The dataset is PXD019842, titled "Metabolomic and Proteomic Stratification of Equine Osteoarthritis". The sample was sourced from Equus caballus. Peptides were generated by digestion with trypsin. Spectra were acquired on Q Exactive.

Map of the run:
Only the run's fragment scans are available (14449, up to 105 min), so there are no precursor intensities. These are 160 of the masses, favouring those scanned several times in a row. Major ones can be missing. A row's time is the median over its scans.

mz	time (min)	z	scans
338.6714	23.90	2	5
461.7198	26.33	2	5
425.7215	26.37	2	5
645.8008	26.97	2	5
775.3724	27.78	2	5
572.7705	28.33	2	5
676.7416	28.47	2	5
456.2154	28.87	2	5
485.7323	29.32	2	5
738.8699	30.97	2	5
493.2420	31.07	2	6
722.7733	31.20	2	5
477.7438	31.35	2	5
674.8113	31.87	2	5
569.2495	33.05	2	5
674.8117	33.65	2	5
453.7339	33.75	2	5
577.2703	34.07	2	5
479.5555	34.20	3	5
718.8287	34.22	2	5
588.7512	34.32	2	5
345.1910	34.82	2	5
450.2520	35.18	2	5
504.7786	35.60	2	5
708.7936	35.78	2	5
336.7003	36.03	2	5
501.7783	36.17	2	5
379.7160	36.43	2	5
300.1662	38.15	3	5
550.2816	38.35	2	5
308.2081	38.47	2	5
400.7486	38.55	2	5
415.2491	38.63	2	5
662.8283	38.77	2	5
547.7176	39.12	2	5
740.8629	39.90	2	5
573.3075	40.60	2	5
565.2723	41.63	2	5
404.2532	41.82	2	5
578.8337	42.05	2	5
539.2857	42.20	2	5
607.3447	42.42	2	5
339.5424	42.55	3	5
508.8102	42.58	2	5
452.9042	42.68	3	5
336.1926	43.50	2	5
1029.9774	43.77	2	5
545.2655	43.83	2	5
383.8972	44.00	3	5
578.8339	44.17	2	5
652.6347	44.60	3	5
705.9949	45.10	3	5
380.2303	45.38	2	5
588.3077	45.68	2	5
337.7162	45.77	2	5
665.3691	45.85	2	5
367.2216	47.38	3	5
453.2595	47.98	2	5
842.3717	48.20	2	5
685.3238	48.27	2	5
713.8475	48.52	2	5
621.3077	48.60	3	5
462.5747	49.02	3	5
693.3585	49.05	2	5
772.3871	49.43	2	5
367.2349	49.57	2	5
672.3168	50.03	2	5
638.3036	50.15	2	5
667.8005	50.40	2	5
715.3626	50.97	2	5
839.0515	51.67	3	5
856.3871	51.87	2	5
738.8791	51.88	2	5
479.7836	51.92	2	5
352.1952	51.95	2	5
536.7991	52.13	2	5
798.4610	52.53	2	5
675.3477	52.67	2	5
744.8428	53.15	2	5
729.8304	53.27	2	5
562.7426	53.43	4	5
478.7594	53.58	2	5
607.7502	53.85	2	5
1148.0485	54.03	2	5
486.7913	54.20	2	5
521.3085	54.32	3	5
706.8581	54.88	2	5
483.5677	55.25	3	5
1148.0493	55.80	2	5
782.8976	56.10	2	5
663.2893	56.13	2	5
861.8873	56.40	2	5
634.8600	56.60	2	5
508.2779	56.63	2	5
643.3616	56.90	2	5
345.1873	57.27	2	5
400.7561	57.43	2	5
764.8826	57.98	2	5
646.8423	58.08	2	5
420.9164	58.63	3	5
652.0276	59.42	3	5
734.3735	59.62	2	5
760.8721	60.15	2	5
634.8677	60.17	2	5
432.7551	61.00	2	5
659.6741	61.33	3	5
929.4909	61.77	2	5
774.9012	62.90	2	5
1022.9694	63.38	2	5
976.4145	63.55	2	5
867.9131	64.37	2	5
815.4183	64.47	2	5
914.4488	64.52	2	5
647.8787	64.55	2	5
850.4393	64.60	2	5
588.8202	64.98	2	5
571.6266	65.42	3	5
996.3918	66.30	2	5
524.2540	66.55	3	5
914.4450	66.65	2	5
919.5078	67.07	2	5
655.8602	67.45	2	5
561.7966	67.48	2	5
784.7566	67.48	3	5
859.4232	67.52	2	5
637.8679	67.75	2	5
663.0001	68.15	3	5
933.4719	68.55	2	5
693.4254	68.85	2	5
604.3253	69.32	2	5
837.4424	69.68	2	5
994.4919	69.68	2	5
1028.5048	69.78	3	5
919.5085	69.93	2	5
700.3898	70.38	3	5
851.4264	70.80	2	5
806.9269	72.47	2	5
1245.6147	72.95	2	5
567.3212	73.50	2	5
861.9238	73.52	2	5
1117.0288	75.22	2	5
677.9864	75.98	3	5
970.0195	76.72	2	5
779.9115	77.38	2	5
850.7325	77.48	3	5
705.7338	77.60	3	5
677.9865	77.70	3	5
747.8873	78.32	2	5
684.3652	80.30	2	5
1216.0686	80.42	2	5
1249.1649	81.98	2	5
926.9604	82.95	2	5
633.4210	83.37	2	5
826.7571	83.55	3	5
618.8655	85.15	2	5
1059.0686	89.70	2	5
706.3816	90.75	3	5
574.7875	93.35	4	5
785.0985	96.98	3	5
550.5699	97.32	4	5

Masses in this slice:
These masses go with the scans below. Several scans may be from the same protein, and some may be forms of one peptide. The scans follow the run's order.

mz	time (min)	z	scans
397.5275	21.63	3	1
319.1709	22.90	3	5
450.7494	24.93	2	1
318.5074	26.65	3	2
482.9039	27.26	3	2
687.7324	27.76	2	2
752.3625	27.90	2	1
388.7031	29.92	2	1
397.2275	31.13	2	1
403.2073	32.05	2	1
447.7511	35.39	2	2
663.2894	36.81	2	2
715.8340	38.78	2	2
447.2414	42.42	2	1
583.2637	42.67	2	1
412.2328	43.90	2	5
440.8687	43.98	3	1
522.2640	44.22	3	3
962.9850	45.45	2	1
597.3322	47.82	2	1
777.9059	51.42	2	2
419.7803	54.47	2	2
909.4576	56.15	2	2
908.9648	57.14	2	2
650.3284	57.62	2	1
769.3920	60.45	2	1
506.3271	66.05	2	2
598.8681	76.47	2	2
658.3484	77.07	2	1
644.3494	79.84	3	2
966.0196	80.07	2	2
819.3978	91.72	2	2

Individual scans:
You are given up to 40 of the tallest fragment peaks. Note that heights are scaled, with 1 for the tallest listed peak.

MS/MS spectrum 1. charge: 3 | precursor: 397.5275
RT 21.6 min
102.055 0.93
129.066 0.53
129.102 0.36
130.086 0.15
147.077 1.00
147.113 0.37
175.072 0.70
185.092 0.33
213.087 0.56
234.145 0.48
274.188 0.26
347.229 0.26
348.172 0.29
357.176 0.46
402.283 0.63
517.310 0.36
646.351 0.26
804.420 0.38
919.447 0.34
Best hit: SSPDSAEDVRK
Posterior probability: 99%
Protein: Alpha-2-HS-glycoprotein (AHSG, A0A5F5Q0V8)
Peak identities: E immonium = 102.06; y1-18 = 129.10; y1-17 = 130.09; a2 = 147.08; y1 = 147.11; b2 = 175.07; int. SP = 185.09; int. PD = 213.09; y3 = 402.28; y4 = 517.31; y5 = 646.35; y7 = 804.42; y8 = 919.45

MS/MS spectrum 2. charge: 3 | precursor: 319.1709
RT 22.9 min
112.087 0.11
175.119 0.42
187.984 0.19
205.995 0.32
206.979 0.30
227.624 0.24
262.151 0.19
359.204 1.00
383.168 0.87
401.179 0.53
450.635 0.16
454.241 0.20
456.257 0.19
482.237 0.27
Best hit: EDRVPPSR
Posterior probability: 99%
Protein: Fibronectin (FN1, Q28377)
Peak identities: R-17 immonium = 112.09; y1 = 175.12; y2 = 262.15; y3 = 359.20; b3-18 = 383.17; b3 = 401.18; y4 = 456.26; b4-18 = 482.24

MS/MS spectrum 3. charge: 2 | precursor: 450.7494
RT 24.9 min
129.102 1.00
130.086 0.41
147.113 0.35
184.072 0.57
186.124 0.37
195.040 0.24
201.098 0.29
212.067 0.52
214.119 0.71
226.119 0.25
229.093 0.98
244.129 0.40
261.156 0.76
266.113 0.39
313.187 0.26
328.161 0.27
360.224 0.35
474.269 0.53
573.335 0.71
Best hit: NNVVNVNK
Posterior probability: 99%
Protein: Transforming growth factor-beta-induced protein ig-h3 (TGFBI, F6UMQ4)
Peak identities: y1-18 = 129.10; y1-17 = 130.09; y1 = 147.11; int. NV-28 = 186.12; a2 = 201.10; b2-17 = 212.07; int. NV = 214.12; b2 = 229.09; y2-17 = 244.13; y2 = 261.16; int. NVV = 313.19; b3 = 328.16; y3 = 360.22; y4 = 474.27; y5 = 573.34

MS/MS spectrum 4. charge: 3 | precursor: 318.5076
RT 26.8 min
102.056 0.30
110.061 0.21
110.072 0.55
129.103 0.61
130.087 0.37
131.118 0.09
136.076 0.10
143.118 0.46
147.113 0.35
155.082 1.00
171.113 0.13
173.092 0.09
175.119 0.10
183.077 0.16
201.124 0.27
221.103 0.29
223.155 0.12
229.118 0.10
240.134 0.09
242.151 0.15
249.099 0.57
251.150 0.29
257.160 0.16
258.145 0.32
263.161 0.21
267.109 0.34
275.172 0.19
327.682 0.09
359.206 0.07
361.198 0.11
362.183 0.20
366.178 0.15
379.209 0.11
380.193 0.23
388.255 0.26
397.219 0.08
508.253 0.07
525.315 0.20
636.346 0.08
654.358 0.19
Best hit: EAVEHLQK
Posterior probability: 90%
Protein: Apolipoprotein A-IV (APOA4, A0A5F5PEE6)
Peak identities: a1 = 102.06; H immonium = 110.07; y1-18 = 129.10; y1-17 = 130.09; y1 = 147.11; a2 = 173.09; b2-18 = 183.08; y2-18 = 257.16; y2-17 = 258.15; y4^2+ = 263.16; y2 = 275.17; y5^2+ = 327.68; int. EHL-18 = 362.18; int. VEH = 366.18; int. HLQ = 379.21; int. EHL = 380.19; y3 = 388.26; int. EHLQ = 508.25; y4 = 525.32; y5-18 = 636.35; y5 = 654.36

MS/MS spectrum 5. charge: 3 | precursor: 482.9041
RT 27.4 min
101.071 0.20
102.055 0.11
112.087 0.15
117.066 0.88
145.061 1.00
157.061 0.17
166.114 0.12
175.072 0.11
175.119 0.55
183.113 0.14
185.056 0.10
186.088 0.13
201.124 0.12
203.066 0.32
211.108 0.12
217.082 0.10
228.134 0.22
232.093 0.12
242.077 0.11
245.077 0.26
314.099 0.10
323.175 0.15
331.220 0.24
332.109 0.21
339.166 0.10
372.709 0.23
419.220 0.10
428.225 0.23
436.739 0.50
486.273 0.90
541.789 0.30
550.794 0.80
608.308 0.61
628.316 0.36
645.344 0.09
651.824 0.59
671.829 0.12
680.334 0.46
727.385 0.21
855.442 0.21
Best hit: SGSDEVQVGQERR
Posterior probability: 99%
Protein: Complement C3 (C3, A0A9L0RG95)
Peak identities: Q immonium = 101.07; E immonium = 102.06; R-17 immonium = 112.09; a2 = 117.07; b2 = 145.06; y2^2+ = 166.11; int. SD-28 = 175.07; y1 = 175.12; int. SD-18 = 185.06; int. GQ = 186.09; int. SD = 203.07; int. DE-28 = 217.08; int. VQ = 228.13; b3 = 232.09; int. DE = 245.08; int. SDE-18 = 314.10; y5^2+ = 323.18; y2 = 331.22; int. SDE = 332.11; y6^2+ = 372.71; y7-17^2+ = 428.23; y7^2+ = 436.74; y8^2+ = 486.27; y9-18^2+ = 541.79; y9^2+ = 550.79; y10^2+ = 608.31; y5-17 = 628.32; y5 = 645.34; y11^2+ = 651.82; y12^2+ = 680.33; y6-17 = 727.39; y7-17 = 855.44

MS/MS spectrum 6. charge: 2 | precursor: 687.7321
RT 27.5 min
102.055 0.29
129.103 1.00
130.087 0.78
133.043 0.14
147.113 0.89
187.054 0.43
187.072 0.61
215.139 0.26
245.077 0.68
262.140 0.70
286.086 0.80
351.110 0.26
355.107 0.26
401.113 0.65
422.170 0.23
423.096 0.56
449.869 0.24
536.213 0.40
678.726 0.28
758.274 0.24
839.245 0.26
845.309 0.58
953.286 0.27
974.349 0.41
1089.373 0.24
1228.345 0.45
Best hit: unassigned

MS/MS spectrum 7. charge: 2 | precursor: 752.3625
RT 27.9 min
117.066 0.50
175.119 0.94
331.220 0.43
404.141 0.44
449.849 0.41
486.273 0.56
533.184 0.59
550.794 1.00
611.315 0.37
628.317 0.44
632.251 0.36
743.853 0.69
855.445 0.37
Best hit: [+57.0215]-SGSDEVQVGQERR
Posterior probability: 40%
Protein: Complement C3 (C3, A0A9L0RG95), if the peptide is right
Peak identities: a1 = 117.07; y1 = 175.12; y2 = 331.22; b4 = 404.14; y8^2+ = 486.27; b5 = 533.18; y9^2+ = 550.79; y5-17 = 628.32; b6 = 632.25; prec-17^2+ = 743.85; y7-17 = 855.45

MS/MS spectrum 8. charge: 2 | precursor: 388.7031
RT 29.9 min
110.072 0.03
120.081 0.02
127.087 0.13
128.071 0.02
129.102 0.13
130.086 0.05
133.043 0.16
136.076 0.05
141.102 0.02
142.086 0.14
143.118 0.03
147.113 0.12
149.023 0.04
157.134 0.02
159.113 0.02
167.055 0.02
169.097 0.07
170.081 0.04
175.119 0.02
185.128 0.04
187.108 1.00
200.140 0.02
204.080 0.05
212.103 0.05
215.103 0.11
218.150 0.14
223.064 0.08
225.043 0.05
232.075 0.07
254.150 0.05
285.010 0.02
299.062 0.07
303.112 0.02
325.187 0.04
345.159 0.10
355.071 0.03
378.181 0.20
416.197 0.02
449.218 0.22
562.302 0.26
Best hit: DVLAC[+57.0215]AK
Posterior probability: 99%
Protein: Complement component C8 beta chain (C8B, A0A3Q2LBD1)
Peak identities: y1-18 = 129.10; y1-17 = 130.09; C(cam) immonium = 133.04; y1 = 147.11; int. LA-28 = 157.13; int. LA = 185.13; a2 = 187.11; y2-18 = 200.14; int. AC[+57.0215]-28 = 204.08; b2 = 215.10; y2 = 218.15; int. AC[+57.0215] = 232.08; int. AC[+57.0215]A = 303.11; int. LAC[+57.0215] = 345.16; y3 = 378.18; int. LAC[+57.0215]A = 416.20; y4 = 449.22; y5 = 562.30

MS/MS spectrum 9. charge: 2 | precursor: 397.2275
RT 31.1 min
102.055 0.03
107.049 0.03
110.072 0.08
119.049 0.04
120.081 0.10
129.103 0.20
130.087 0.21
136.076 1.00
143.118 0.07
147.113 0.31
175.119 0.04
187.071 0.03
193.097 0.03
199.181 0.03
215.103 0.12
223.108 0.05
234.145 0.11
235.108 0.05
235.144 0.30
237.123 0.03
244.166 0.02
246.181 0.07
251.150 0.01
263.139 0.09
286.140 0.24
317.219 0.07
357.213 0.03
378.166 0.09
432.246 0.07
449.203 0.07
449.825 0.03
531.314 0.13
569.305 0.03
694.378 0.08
Best hit: VYVDAVK
Posterior probability: 99%
Protein: Apolipoprotein A-I (APOA1, A0A9L0RR06)
Peak identities: y1-18 = 129.10; y1-17 = 130.09; Y immonium = 136.08; y1 = 147.11; int. DA = 187.07; int. VD = 215.10; a2 = 235.14; y2 = 246.18; b2 = 263.14; int. VDA = 286.14; y3 = 317.22; int. YVD = 378.17; y4 = 432.25; int. YVDA = 449.20; y5 = 531.31; y6 = 694.38

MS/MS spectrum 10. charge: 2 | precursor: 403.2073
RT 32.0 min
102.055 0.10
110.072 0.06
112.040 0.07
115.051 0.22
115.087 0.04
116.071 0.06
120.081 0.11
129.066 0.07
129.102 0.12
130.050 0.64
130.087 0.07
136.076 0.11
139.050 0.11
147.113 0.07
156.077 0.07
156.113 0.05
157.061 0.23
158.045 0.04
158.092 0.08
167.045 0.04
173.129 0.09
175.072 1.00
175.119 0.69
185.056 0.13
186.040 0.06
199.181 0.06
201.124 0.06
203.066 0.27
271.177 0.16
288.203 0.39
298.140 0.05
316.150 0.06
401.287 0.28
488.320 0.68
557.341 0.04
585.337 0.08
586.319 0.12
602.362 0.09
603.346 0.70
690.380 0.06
Best hit: DSIVSER
Posterior probability: 75%
Runners-up: DSTEVVR (prob. 20%)
Another sequence also explains some of the peaks.
Protein: ArfGAP with FG repeats 1 (AGFG1, A0A9L0RHF0), if the peptide is right
Peak identities for the first candidate: E immonium = 102.06; y1-17 = 158.09; int. SI-28 = 173.13; a2 = 175.07; y1 = 175.12; b2-18 = 185.06; int. SI = 201.12; b2 = 203.07; b3-18 = 298.14; b3 = 316.15; y5-18 = 585.34; y5-17 = 586.32; y5 = 603.35; y6 = 690.38

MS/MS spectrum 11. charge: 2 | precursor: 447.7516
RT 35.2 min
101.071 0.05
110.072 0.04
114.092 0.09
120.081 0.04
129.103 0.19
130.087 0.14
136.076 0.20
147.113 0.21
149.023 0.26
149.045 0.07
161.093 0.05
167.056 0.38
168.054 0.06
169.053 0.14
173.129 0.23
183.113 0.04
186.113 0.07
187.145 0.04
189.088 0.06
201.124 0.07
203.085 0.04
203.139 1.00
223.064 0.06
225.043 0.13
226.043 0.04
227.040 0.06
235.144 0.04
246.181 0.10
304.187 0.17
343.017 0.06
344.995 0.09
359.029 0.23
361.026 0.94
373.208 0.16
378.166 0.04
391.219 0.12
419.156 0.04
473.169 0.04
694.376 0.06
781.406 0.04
Best hit: LDGTYVVK
Posterior probability: 80%
Runners-up: LSTADLFK (prob. 5%)
Another sequence also explains some of the peaks.
Protein: cytidine deaminase (CDA, F7BMU5), if the peptide is right
Peak identities for the first candidate: y1-18 = 129.10; y1-17 = 130.09; Y immonium = 136.08; y1 = 147.11; a2 = 201.12; y2 = 246.18; y7 = 781.41

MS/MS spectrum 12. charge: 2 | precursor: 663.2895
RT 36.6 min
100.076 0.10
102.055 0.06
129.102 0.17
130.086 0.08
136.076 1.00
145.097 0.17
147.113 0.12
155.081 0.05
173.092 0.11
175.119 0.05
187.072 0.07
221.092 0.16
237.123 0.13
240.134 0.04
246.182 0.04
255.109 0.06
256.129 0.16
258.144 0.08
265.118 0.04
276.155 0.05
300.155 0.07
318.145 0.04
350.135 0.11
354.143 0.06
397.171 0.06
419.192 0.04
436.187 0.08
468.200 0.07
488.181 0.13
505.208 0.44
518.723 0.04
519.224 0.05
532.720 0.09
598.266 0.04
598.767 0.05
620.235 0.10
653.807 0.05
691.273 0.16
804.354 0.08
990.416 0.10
Best hit: not identified

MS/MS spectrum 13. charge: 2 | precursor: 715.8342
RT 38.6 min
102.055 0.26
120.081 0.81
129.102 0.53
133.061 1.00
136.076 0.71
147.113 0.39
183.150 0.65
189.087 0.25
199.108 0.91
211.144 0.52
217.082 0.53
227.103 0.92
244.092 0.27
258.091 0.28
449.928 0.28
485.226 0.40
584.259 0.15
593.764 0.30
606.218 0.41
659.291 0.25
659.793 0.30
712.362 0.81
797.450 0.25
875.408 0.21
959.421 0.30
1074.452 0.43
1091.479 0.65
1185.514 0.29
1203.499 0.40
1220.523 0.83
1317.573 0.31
Best hit: none found

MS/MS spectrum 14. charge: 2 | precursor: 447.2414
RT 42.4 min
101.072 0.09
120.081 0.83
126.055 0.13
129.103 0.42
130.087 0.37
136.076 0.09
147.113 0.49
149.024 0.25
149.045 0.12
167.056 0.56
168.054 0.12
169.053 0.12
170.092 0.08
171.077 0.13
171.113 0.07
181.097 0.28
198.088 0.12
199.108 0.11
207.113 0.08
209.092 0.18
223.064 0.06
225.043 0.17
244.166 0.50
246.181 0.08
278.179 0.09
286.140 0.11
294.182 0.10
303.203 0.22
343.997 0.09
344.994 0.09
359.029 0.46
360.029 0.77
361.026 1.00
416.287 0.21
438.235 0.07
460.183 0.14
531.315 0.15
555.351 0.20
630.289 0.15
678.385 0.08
Best hit: QSFDLGVK
Posterior probability: 99%
Protein: Apolipoprotein B (APOB, A0A3Q2HRX3)
Peak identities: a1 = 101.07; F immonium = 120.08; y1-18 = 129.10; y1-17 = 130.09; y1 = 147.11; b2-18 = 198.09; y2 = 246.18; int. DLG = 286.14; y3 = 303.20; y4 = 416.29; prec-18^2+ = 438.24; b4-18 = 460.18; y5 = 531.32; b6-18 = 630.29; y6 = 678.39

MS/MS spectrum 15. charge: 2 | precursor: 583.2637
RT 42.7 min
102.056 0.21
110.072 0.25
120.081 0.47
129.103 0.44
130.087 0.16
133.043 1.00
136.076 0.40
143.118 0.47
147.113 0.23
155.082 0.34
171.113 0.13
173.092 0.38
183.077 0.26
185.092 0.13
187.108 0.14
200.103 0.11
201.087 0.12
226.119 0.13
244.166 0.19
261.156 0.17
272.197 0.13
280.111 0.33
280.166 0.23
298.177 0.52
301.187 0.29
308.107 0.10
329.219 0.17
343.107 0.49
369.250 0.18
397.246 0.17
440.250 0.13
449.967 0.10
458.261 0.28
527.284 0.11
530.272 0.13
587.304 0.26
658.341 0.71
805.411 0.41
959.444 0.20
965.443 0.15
Best hit: none found

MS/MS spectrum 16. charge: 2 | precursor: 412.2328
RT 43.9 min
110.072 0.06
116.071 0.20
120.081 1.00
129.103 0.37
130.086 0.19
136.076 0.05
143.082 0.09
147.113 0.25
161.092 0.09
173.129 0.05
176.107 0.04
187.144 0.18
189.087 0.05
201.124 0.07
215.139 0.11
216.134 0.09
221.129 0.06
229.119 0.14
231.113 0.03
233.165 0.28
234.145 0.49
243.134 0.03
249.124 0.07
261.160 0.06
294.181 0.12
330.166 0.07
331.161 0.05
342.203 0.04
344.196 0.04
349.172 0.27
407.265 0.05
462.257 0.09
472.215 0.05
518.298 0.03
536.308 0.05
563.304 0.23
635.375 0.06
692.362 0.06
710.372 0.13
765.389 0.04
Best hit: IFTLDSK
Posterior probability: 99%
Protein: Complement C3 (C3, A0A9L0RG95)
Peak identities: F immonium = 120.08; y1-18 = 129.10; y1-17 = 130.09; y1 = 147.11; int. TL-28 = 187.14; int. LD-28 = 201.12; int. TL = 215.14; y2-18 = 216.13; int. FT-28 = 221.13; int. LD = 229.12; int. FT-18 = 231.11; a2 = 233.17; y2 = 234.15; int. FT = 249.12; b2 = 261.16; int. TLD = 330.17; y3-18 = 331.16; b3-18 = 344.20; y3 = 349.17; y4 = 462.26; y5 = 563.30; y6-18 = 692.36; y6 = 710.37

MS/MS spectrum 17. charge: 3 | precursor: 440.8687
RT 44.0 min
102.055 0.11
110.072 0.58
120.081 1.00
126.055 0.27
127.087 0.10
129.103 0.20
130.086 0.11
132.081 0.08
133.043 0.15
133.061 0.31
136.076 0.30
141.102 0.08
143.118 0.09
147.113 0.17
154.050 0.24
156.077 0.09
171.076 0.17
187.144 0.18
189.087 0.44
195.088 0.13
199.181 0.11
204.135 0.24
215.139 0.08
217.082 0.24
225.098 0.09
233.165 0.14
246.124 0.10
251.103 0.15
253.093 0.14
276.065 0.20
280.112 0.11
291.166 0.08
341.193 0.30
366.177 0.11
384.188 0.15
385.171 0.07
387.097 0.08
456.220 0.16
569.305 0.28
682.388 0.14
Best hit: SEDC[+57.0215]FILDHGK
Posterior probability: 99%
Protein: Gelsolin (GSN, Q28372)
Peak identities: E immonium = 102.06; H immonium = 110.07; F immonium = 120.08; y1-18 = 129.10; y1-17 = 130.09; C(cam) immonium = 133.04; y1 = 147.11; a2 = 189.09; int. HG = 195.09; y2 = 204.14; b2 = 217.08; int. DH-28 = 225.10; int. DH = 253.09; int. DC[+57.0215] = 276.07; y3 = 341.19; int. LDH = 366.18; y4 = 456.22; y5 = 569.31; y6 = 682.39

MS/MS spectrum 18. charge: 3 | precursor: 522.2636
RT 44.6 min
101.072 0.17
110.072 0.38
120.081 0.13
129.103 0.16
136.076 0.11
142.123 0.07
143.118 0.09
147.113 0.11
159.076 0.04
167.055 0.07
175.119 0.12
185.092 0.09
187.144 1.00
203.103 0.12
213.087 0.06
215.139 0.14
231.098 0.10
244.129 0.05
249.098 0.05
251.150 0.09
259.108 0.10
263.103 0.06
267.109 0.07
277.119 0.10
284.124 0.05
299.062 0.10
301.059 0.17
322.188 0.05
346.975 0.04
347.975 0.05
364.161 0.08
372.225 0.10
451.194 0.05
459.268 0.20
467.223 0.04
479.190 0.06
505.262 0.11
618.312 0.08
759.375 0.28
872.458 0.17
Best hit: TLDPEHLGQN[+0.9840]GVQR
Posterior probability: 95%
Protein: Complement C3 (C3, A0A9L0RG95)
Peak identities: Q immonium = 101.07; H immonium = 110.07; y1 = 175.12; int. DP-28 = 185.09; a2 = 187.14; int. DP = 213.09; b2 = 215.14; int. EH-18 = 249.10; int. HL = 251.15; int. EH = 267.11; int. PEH = 364.16; y4 = 459.27; int. DPEH = 479.19; y9^2+ = 505.26; y11^2+ = 618.31; y7 = 759.38; y8 = 872.46

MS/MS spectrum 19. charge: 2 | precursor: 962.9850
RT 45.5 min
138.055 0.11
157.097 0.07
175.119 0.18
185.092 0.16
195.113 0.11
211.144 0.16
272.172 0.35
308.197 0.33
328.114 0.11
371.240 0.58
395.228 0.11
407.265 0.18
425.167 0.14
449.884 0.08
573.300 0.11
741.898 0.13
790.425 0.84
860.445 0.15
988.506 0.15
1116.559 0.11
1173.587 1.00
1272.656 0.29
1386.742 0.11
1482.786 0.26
Best hit: EESPPLVGQQSTVSDVPR
Posterior probability: 99%
Protein: Fibronectin (FN1, Q28377)
Peak identities: int. VG = 157.10; y1 = 175.12; int. SP = 185.09; int. PP = 195.11; int. PL = 211.14; y2 = 272.17; int. PPL = 308.20; b3-18 = 328.11; y3 = 371.24; int. SPPL = 395.23; int. PPLV = 407.27; b4-18 = 425.17; y5 = 573.30; y14^2+ = 741.90; y15^2+ = 790.43; y8 = 860.45; y9 = 988.51; y10 = 1116.56; y11 = 1173.59; y12 = 1272.66; y14 = 1482.79

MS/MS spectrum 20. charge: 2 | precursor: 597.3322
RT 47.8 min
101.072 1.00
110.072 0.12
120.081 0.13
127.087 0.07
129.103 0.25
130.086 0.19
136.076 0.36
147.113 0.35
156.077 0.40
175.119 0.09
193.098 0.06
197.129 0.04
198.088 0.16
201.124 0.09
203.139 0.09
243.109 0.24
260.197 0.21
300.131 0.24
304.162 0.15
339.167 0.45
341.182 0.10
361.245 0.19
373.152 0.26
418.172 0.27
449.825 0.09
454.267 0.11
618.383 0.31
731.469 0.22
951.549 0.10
Best hit: unknown

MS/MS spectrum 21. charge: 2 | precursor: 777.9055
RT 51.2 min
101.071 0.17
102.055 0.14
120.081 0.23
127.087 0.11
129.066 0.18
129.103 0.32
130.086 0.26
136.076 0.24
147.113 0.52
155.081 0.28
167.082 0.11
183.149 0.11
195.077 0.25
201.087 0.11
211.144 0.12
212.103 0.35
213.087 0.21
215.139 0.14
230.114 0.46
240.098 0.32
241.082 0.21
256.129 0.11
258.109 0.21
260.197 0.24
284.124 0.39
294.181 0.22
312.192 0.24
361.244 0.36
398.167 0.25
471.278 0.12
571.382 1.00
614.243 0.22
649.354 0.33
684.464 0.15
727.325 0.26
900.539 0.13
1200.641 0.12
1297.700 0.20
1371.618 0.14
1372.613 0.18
Best hit: QEPGENSEIPLTLK
Posterior probability: 99%
Protein: Glutathione peroxidase (GPX3, A0A9L0SW24)
Peak identities: a1 = 101.07; E immonium = 102.06; int. PG-28 = 127.09; y1-18 = 129.10; y1-17 = 130.09; y1 = 147.11; int. PG = 155.08; int. IP-28 = 183.15; int. IP = 211.14; int. LT = 215.14; a2 = 230.11; b2-18 = 240.10; b2-17 = 241.08; b2 = 258.11; y2 = 260.20; int. EPG = 284.12; int. PLT-18 = 294.18; int. PLT = 312.19; y3 = 361.24; int. PGEN = 398.17; y5 = 571.38; int. PGENSE = 614.24; y12^2+ = 649.35; y6 = 684.46; y8 = 900.54; y11 = 1200.64; y12 = 1297.70

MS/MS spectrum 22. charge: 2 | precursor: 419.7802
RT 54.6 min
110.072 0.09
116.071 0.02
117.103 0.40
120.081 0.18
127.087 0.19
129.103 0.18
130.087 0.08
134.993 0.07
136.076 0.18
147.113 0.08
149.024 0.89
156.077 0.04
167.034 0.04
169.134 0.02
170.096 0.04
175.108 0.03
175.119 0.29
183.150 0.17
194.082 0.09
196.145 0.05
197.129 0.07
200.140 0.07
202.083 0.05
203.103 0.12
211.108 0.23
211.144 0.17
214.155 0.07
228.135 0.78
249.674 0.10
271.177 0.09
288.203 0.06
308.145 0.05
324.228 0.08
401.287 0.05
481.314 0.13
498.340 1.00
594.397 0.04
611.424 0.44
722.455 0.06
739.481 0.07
Best hit: VQIPILR
Posterior probability: 99%
Protein: Apolipoprotein B (APOB, A0A3Q2HRX3)
Peak identities: y1 = 175.12; int. IP-28 = 183.15; a2 = 200.14; b2-17 = 211.11; int. IP = 211.14; b2 = 228.14; y4^2+ = 249.67; y2-17 = 271.18; y2 = 288.20; int. IPI = 324.23; y3 = 401.29; y4-17 = 481.31; y4 = 498.34; y5-17 = 594.40; y5 = 611.42; y6-17 = 722.46; y6 = 739.48

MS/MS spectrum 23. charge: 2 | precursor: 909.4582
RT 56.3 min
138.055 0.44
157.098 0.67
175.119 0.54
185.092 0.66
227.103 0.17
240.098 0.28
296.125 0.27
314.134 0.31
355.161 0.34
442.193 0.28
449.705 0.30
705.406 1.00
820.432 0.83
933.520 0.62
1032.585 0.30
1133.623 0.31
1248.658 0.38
Best hit: SPEQQDTVLN[+0.9840]GNFIVR
Posterior probability: 99%
Protein: Inter-alpha-trypsin inhibitor heavy chain 4 (ITIH4, A0A3Q2H3F6)
Peak identities: a2 = 157.10; y1 = 175.12; b2 = 185.09; int. PE = 227.10; b3-18 = 296.13; b3 = 314.13; int. PEQ = 355.16; b4 = 442.19; y6 = 705.41; y7 = 820.43; y8 = 933.52; y9 = 1032.59; y10 = 1133.62; y11 = 1248.66

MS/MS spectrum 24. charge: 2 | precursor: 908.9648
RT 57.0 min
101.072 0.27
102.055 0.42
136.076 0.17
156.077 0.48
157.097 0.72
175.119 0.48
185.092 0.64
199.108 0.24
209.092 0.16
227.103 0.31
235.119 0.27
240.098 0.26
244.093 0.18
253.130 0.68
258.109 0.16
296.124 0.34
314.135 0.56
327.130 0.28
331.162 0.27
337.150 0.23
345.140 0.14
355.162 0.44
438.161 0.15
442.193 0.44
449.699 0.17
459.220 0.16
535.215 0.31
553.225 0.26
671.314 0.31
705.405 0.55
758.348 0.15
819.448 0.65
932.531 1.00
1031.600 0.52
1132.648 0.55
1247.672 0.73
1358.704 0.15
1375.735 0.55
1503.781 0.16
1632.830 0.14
Against scan 23, the neutral mass is about 0.99 Da lighter. Shared peaks include scan 23's b2, b3, b4, y1 and y6. Moved by the same mass: that scan's y7 to 819.45, y8 to 932.53, y9 to 1031.60, y10 to 1132.65, y11 to 1247.67.
Best hit: SPEQQDTVLNGNFIVR
Posterior probability: 99%
Protein: Inter-alpha-trypsin inhibitor heavy chain 4 (ITIH4, A0A3Q2H3F6)
Peak identities: Q immonium = 101.07; E immonium = 102.06; a2 = 157.10; y1 = 175.12; b2 = 185.09; int. PE-28 = 199.11; int. PE-18 = 209.09; int. PE = 227.10; int. EQ-18 = 240.10; int. QD = 244.09; int. EQ = 258.11; b3-18 = 296.12; b3 = 314.14; int. QDT-18 = 327.13; int. PEQ-18 = 337.15; int. QDT = 345.14; int. PEQ = 355.16; b4 = 442.19; b5-17 = 553.23; y6 = 705.41; y7 = 819.45; y8 = 932.53; y9 = 1031.60; y10 = 1132.65; y11 = 1247.67; y12-17 = 1358.70; y12 = 1375.74; y13 = 1503.78; y14 = 1632.83

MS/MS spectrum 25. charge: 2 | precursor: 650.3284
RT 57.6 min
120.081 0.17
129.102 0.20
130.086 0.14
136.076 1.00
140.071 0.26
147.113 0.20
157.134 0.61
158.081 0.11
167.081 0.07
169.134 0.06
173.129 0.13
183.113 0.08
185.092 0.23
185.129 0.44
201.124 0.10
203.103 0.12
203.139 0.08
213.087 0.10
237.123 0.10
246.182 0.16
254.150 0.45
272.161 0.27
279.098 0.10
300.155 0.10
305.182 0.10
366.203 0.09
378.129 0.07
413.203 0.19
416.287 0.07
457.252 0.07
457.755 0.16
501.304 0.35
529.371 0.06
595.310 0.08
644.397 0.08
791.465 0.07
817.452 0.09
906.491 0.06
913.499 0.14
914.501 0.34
Best hit: ETYDFDIAVVK
Posterior probability: 99%
Protein: Coagulation factor X (F10, F6TDH5)
Peak identities: F immonium = 120.08; y1-18 = 129.10; y1-17 = 130.09; Y immonium = 136.08; y1 = 147.11; a2 = 203.10; b2-18 = 213.09; y2 = 246.18; int. DIA = 300.16; int. DFD = 378.13; y4 = 416.29; y5 = 529.37; y6 = 644.40; y7 = 791.47; y8 = 906.49
Another precursor seems to contribute: AISLPSLDPVSAK (2+, m/z 649.37): b2 = 185.13; b3 = 272.16; y3 = 305.18; y5 = 501.30; y9 = 913.50

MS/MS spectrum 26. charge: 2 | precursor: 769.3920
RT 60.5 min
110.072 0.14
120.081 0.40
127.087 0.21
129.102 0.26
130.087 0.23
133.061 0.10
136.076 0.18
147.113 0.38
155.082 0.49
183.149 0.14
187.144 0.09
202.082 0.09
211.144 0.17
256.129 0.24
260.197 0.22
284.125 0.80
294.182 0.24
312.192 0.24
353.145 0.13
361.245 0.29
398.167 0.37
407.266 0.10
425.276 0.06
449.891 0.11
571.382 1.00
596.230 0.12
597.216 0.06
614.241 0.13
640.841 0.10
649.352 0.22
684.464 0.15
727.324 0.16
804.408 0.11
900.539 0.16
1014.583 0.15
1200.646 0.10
Compared with scan 21, the neutral mass is about 17.03 Da lighter. Recurring here: scan 21's y1, y2, y3, y5, y6, y8, y11 and y12^2+.
Best hit: [-17.0265]-QEPGENSEIPLTLK
Posterior probability: 99%
Protein: Glutathione peroxidase (GPX3, A0A9L0SW24)
Peak identities: y1-18 = 129.10; y1-17 = 130.09; y1 = 147.11; y2 = 260.20; int. EPG = 284.13; int. PLT-18 = 294.18; int. PLT = 312.19; y3 = 361.25; int. PGEN = 398.17; int. IPLT = 425.28; y5 = 571.38; int. PGENSE = 614.24; y12-17^2+ = 640.84; y12^2+ = 649.35; y6 = 684.46; y8 = 900.54; y9 = 1014.58; y11 = 1200.65

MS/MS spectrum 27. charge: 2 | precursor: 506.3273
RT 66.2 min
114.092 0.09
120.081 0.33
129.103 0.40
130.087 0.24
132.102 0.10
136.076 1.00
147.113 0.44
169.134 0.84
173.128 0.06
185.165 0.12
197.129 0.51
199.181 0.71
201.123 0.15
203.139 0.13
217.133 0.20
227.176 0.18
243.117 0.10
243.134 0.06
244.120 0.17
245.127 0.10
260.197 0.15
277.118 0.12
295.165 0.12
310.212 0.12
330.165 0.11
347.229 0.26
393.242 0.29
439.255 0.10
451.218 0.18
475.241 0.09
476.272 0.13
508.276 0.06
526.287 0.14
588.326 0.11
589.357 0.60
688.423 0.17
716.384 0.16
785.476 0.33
Best hit: LLPVLESLK
Posterior probability: 99%
Protein: Apolipoprotein A-I (APOA1, A0A9L0RR06)
Peak identities: y1-18 = 129.10; y1-17 = 130.09; y1 = 147.11; a2 = 199.18; b2 = 227.18; y2 = 260.20; int. LPV = 310.21; int. LES = 330.17; y3 = 347.23; y7^2+ = 393.24; int. PVLE = 439.26; y4 = 476.27; int. PVLES = 526.29; y5 = 589.36; y6 = 688.42; y7 = 785.48

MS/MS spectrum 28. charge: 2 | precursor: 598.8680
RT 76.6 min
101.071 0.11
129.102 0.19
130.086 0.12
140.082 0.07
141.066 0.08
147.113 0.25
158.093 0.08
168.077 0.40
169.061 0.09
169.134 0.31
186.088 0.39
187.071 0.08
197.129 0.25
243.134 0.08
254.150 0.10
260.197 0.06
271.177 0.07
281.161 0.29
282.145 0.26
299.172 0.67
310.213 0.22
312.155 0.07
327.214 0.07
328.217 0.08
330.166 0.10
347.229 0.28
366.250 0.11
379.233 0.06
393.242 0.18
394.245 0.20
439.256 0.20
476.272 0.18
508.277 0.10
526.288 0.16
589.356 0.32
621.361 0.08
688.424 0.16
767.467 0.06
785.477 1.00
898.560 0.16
Relative to scan 27, the neutral mass is about 185.08 Da heavier. The peaks in common include that scan's y1, y2, y3, y4, y5, y6, y7 and y7^2+.
Best hit: QGLLPVLESLK
Posterior probability: 99%
Protein: Apolipoprotein A-I (APOA1, A0A9L0RR06)
Peak identities: a1 = 101.07; y1-18 = 129.10; y1-17 = 130.09; y1 = 147.11; a2 = 158.09; b2-18 = 168.08; b2-17 = 169.06; int. PV-28 = 169.13; b2 = 186.09; int. PV = 197.13; int. LE = 243.13; y2 = 260.20; a3 = 271.18; b3-18 = 281.16; b3-17 = 282.15; b3 = 299.17; int. LPV = 310.21; int. LES-18 = 312.16; int. LES = 330.17; y3 = 347.23; y7^2+ = 393.24; b4-18 = 394.25; int. PVLE = 439.26; y4 = 476.27; int. PVLES = 526.29; y5 = 589.36; y6 = 688.42; y7-18 = 767.47; y7 = 785.48; y8 = 898.56

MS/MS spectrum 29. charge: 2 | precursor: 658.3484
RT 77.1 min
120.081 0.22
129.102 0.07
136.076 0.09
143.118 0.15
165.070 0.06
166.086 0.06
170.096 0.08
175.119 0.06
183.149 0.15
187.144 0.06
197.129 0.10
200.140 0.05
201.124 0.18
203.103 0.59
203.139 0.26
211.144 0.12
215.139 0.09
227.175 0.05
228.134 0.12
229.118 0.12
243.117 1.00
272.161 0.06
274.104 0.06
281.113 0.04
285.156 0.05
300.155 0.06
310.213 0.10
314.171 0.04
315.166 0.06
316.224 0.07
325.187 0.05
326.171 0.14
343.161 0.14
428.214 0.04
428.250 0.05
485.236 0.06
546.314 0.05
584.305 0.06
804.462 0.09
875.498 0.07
Best hit: [+57.0215]-LEQGVQLPLDF
Posterior probability: 70%
Protein: BPI fold containing family A member 2 (BPIFA2, F7DU87), if the peptide is right
Peak identities: F immonium = 120.08; a1 = 143.12; y1 = 166.09; a2 = 272.16; y2 = 281.11; b2 = 300.16; b3 = 428.21; b4 = 485.24; b5 = 584.31

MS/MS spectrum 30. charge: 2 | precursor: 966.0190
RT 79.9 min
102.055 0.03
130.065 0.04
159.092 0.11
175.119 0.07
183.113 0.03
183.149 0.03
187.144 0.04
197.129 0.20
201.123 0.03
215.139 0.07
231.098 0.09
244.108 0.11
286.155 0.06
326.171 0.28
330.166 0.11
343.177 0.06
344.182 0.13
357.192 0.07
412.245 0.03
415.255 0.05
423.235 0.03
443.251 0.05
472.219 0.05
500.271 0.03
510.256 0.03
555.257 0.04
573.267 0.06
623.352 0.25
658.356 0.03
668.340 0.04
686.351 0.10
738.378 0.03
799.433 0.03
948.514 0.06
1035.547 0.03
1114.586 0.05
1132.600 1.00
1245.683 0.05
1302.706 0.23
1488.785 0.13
Best hit: ITEVWGIPSPIDTVFTR
Posterior probability: 99%
Protein: SMB domain-containing protein (F6VTD3)
Peak identities: E immonium = 102.06; W immonium = 159.09; y1 = 175.12; int. TV-18 = 183.11; a2 = 187.14; b2-18 = 197.13; int. TV = 201.12; b2 = 215.14; int. TE = 231.10; int. WG = 244.11; int. VW = 286.16; b3-18 = 326.17; int. TEV = 330.17; int. VWG = 343.18; b3 = 344.18; int. WGI = 357.19; a4 = 415.26; y3 = 423.24; b4 = 443.25; int. EVWG = 472.22; int. PSPID = 510.26; y5 = 623.35; a6 = 658.36; b6-18 = 668.34; b6 = 686.35; y6 = 738.38; b7 = 799.43; y8 = 948.51; y9 = 1035.55; y10-18 = 1114.59; y10 = 1132.60; y11 = 1245.68; y12 = 1302.71; y13 = 1488.79

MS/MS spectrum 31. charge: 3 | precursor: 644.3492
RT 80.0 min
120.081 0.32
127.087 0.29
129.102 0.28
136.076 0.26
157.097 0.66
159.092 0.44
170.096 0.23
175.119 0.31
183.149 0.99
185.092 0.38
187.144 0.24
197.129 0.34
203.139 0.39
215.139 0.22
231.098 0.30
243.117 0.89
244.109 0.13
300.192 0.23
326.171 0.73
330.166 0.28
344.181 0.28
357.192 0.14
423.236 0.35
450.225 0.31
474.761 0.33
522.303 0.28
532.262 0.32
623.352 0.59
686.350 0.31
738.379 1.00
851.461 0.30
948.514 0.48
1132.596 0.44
The same neutral mass as scan 30, in a different charge state and at about the same time. Shared peaks include scan 30's b3, b6, y1, y3, y5, y6, y8 and y10.
Best hit: ITEVWGIPSPIDTVFTR
Posterior probability: 99%
Protein: SMB domain-containing protein (F6VTD3)
Peak identities: F immonium = 120.08; int. PS-28 = 157.10; W immonium = 159.09; y1 = 175.12; int. PS = 185.09; a2 = 187.14; b2-18 = 197.13; b2 = 215.14; int. TE = 231.10; int. WG = 244.11; b3-18 = 326.17; int. TEV = 330.17; b3 = 344.18; int. WGI = 357.19; y3 = 423.24; y8^2+ = 474.76; y4 = 522.30; y5 = 623.35; b6 = 686.35; y6 = 738.38; y7 = 851.46; y8 = 948.51; y10 = 1132.60

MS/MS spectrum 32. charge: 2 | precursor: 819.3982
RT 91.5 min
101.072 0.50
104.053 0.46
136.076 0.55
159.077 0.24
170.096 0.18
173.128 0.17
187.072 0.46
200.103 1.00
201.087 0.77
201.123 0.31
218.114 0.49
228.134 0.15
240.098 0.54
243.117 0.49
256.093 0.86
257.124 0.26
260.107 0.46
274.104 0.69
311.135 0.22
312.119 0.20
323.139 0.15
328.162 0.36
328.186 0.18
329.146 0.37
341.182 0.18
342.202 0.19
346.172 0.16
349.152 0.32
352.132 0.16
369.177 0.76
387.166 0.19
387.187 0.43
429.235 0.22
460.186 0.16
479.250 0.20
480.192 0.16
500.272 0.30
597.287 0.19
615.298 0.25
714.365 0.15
Best hit: DASLLDVVQGYMQQA
Posterior probability: 99%
Protein: Apolipoprotein C-III (APOC3, P0DN28)
Peak identities: Q immonium = 101.07; M immonium = 104.05; Y immonium = 136.08; a2 = 159.08; int. SL-28 = 173.13; b2 = 187.07; y2-18 = 200.10; y2-17 = 201.09; int. SL = 201.12; y2 = 218.11; int. VQ = 228.13; b3-18 = 256.09; int. QQ = 257.12; int. MQ = 260.11; b3 = 274.10; y3-18 = 328.16; int. LDV = 328.19; y3-17 = 329.15; int. LLD = 342.20; y3 = 346.17; int. QGY = 349.15; int. GYM = 352.13; b4-18 = 369.18; b4 = 387.19; int. SLLD = 429.24; y4-17 = 460.19; int. QGYM = 480.19; b5 = 500.27; b6-18 = 597.29; b6 = 615.30; b7 = 714.37

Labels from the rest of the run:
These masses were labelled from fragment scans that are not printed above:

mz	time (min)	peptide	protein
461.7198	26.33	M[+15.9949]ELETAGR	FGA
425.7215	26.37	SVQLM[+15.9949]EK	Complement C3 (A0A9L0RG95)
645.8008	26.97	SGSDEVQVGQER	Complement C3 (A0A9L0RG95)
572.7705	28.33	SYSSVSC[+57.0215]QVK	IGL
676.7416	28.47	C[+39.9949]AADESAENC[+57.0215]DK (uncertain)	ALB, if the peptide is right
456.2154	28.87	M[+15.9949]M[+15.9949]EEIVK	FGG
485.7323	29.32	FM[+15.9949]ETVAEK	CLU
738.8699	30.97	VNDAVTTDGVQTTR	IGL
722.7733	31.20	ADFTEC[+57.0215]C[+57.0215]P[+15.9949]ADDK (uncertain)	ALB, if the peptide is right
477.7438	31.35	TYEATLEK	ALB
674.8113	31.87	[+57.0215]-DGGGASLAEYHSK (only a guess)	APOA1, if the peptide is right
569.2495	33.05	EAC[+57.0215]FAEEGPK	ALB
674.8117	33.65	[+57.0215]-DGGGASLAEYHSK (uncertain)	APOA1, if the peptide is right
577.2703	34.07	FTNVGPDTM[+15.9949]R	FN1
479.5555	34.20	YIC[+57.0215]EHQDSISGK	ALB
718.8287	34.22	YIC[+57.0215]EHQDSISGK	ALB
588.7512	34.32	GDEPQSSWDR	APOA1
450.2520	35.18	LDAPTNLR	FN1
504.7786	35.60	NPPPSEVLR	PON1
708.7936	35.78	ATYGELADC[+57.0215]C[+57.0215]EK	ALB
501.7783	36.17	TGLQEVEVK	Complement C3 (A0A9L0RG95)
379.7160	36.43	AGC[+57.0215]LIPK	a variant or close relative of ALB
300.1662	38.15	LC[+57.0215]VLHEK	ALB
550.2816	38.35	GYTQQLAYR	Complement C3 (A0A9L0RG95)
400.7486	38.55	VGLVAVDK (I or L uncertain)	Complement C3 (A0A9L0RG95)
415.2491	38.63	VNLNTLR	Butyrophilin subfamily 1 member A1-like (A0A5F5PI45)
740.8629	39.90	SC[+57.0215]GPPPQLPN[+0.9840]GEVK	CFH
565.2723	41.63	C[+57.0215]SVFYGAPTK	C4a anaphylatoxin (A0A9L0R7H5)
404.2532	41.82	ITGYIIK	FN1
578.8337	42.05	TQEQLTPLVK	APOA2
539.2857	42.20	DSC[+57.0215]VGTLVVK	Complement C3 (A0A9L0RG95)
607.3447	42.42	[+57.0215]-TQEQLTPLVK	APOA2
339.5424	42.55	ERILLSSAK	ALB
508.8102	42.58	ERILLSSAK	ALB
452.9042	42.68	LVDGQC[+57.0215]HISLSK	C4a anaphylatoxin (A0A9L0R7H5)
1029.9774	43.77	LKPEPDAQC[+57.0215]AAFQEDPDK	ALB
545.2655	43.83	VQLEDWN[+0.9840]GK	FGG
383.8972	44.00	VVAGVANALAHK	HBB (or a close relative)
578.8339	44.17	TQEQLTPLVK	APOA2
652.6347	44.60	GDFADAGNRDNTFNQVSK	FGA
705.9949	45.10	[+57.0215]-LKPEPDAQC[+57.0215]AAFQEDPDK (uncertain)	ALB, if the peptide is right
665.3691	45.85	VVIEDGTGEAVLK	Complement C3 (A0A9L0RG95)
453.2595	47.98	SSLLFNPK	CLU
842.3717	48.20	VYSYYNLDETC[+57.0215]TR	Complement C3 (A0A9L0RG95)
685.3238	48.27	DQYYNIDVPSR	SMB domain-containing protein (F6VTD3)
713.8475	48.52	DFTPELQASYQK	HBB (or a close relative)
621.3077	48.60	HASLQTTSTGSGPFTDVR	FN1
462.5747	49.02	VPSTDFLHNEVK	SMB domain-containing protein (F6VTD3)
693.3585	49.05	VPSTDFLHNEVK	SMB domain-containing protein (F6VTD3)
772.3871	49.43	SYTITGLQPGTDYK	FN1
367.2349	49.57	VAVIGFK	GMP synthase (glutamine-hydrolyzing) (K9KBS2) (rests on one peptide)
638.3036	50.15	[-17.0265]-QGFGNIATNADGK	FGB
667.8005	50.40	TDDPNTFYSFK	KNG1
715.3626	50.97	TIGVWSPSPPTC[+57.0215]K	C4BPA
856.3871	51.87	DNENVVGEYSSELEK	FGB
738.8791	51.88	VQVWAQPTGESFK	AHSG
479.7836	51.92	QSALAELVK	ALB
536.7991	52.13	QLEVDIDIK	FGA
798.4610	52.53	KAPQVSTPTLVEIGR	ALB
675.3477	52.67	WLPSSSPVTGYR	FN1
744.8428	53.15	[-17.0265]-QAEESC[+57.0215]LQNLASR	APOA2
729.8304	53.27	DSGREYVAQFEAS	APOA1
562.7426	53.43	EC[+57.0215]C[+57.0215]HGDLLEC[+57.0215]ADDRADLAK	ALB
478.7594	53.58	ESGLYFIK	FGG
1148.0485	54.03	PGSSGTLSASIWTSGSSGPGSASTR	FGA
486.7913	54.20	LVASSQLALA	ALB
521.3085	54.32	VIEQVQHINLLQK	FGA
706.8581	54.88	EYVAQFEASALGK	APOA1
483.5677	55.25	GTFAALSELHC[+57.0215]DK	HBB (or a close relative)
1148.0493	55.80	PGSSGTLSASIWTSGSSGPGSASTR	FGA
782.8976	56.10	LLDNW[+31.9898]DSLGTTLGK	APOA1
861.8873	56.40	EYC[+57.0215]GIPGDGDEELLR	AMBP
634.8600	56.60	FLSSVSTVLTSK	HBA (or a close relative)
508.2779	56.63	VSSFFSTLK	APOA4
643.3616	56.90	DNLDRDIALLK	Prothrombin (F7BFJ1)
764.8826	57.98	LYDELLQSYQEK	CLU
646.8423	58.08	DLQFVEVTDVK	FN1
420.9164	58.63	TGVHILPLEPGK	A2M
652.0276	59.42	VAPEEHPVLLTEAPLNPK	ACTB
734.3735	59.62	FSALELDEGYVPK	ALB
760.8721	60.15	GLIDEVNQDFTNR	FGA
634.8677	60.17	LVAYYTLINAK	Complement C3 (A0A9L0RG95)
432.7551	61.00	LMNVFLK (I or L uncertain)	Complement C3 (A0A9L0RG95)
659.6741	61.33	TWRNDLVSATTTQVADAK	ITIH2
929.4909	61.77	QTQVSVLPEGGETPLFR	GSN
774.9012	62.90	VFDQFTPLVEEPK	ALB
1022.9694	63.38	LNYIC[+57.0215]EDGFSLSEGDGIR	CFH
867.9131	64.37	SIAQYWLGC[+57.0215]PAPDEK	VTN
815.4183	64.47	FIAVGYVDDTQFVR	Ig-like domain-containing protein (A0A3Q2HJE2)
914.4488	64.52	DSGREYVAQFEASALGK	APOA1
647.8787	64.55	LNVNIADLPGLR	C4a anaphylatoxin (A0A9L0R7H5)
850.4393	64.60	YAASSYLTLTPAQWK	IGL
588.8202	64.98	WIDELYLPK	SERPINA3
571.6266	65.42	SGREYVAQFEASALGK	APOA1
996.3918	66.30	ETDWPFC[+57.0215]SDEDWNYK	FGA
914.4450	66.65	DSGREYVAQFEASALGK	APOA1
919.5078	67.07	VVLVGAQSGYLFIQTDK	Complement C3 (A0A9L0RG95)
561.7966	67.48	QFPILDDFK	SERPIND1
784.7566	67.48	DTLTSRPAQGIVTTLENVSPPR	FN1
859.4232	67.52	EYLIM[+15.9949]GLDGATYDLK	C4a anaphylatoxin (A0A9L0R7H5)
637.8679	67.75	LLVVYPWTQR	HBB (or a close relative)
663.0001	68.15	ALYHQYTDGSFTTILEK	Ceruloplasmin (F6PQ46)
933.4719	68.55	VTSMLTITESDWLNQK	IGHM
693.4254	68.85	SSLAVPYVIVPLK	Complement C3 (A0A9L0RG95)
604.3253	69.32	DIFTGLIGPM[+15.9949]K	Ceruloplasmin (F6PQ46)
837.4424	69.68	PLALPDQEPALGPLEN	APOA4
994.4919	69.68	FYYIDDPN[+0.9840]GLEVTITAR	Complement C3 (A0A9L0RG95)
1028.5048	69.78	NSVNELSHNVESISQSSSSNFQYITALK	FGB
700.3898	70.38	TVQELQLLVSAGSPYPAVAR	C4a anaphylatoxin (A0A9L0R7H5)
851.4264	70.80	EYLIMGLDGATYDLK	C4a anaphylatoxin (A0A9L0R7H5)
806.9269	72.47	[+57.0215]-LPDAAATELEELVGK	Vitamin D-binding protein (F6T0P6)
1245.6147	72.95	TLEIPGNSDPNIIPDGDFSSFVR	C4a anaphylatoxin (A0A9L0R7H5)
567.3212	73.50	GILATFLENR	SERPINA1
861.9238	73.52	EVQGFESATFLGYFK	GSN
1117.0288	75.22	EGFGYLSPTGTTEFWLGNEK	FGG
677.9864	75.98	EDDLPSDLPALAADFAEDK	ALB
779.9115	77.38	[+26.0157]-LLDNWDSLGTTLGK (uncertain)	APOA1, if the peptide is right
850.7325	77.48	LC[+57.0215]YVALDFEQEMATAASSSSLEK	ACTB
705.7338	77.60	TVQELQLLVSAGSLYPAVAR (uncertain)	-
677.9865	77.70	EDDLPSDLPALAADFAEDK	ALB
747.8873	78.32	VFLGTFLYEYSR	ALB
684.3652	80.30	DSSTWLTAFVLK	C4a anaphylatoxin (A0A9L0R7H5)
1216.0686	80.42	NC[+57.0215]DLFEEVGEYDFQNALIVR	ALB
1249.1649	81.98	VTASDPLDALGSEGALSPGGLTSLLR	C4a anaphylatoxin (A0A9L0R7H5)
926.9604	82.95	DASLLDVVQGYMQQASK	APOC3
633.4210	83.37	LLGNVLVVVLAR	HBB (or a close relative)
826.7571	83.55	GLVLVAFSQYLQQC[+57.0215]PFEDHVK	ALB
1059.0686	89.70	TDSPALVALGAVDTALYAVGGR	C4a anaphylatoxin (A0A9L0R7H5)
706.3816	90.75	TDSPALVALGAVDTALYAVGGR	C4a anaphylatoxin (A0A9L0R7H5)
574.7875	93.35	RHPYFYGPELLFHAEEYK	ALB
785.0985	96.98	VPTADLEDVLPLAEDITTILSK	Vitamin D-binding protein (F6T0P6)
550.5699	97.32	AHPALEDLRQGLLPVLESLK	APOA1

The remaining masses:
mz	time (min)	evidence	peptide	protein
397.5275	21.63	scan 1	SSPDSAEDVRK	AHSG
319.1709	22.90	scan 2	EDRVPPSR	FN1
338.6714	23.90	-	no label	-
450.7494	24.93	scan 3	NNVVNVNK	TGFBI
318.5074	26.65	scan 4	EAVEHLQK	APOA4
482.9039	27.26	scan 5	SGSDEVQVGQERR	Complement C3 (A0A9L0RG95)
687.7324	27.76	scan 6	no label	-
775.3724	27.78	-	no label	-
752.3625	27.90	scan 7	[+57.0215]-SGSDEVQVGQERR (only a guess)	Complement C3 (A0A9L0RG95), if the peptide is right
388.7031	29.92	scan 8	DVLAC[+57.0215]AK	C8B
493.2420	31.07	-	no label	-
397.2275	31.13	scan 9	VYVDAVK	APOA1
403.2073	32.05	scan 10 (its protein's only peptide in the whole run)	DSIVSER (uncertain)	AGFG1, if the peptide is right (rests on one peptide)
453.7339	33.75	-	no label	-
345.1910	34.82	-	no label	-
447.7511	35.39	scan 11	LDGTYVVK (uncertain)	CDA, if the peptide is right
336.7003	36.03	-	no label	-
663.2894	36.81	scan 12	no label	-
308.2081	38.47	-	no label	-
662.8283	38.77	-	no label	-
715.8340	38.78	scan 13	no label	-
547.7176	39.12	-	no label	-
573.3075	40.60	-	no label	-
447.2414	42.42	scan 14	QSFDLGVK	APOB
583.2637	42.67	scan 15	no label	-
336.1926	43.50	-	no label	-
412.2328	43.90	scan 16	IFTLDSK	Complement C3 (A0A9L0RG95)
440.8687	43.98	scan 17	SEDC[+57.0215]FILDHGK	GSN
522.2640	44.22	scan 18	TLDPEHLGQN[+0.9840]GVQR	Complement C3 (A0A9L0RG95)
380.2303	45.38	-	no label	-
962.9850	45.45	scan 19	EESPPLVGQQSTVSDVPR	FN1
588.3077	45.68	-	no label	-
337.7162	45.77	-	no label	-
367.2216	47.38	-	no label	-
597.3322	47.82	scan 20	no label	-
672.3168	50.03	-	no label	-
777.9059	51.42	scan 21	QEPGENSEIPLTLK	GPX3
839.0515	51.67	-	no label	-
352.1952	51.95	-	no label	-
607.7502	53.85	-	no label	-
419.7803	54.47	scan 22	VQIPILR	APOB
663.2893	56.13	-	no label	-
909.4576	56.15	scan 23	SPEQQDTVLN[+0.9840]GNFIVR	ITIH4
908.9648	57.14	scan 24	SPEQQDTVLNGNFIVR	ITIH4
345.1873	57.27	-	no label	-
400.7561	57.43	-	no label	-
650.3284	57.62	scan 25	ETYDFDIAVVK	F10
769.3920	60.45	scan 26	[-17.0265]-QEPGENSEIPLTLK	GPX3
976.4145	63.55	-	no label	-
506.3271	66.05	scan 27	LLPVLESLK	APOA1
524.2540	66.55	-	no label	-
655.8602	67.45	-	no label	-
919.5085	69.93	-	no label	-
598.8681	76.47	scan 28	QGLLPVLESLK	APOA1
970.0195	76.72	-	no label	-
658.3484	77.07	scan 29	[+57.0215]-LEQGVQLPLDF (uncertain)	BPIFA2, if the peptide is right
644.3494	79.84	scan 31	ITEVWGIPSPIDTVFTR	SMB domain-containing protein (F6VTD3)
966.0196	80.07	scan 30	ITEVWGIPSPIDTVFTR	SMB domain-containing protein (F6VTD3)
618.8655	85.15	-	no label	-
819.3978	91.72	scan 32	DASLLDVVQGYMQQA	APOC3

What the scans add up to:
- Scans 2 and 19: 2 peptides of Fibronectin (FN1, Q28377). These scans cover residues 1494-1501 and 1526-1543 of its 2477 residues.
- Scans 5, 16 and 18: 3 peptides of Complement C3 (C3, A0A9L0RG95). These scans cover residues 222-228, 1019-1032 and 1644-1656 of its 1736 residues. Scan 7 may belong here too.
- Scans 9, 27 and 28: 3 peptides of Apolipoprotein A-I (APOA1, A0A9L0RR06). These scans cover residues 40-46 and 224-234 of its 251 residues.
- Scans 14 and 22: 2 peptides of Apolipoprotein B (APOB, A0A3Q2HRX3). These scans cover residues 3162-3169 and 3423-3429 of its 4562 residues.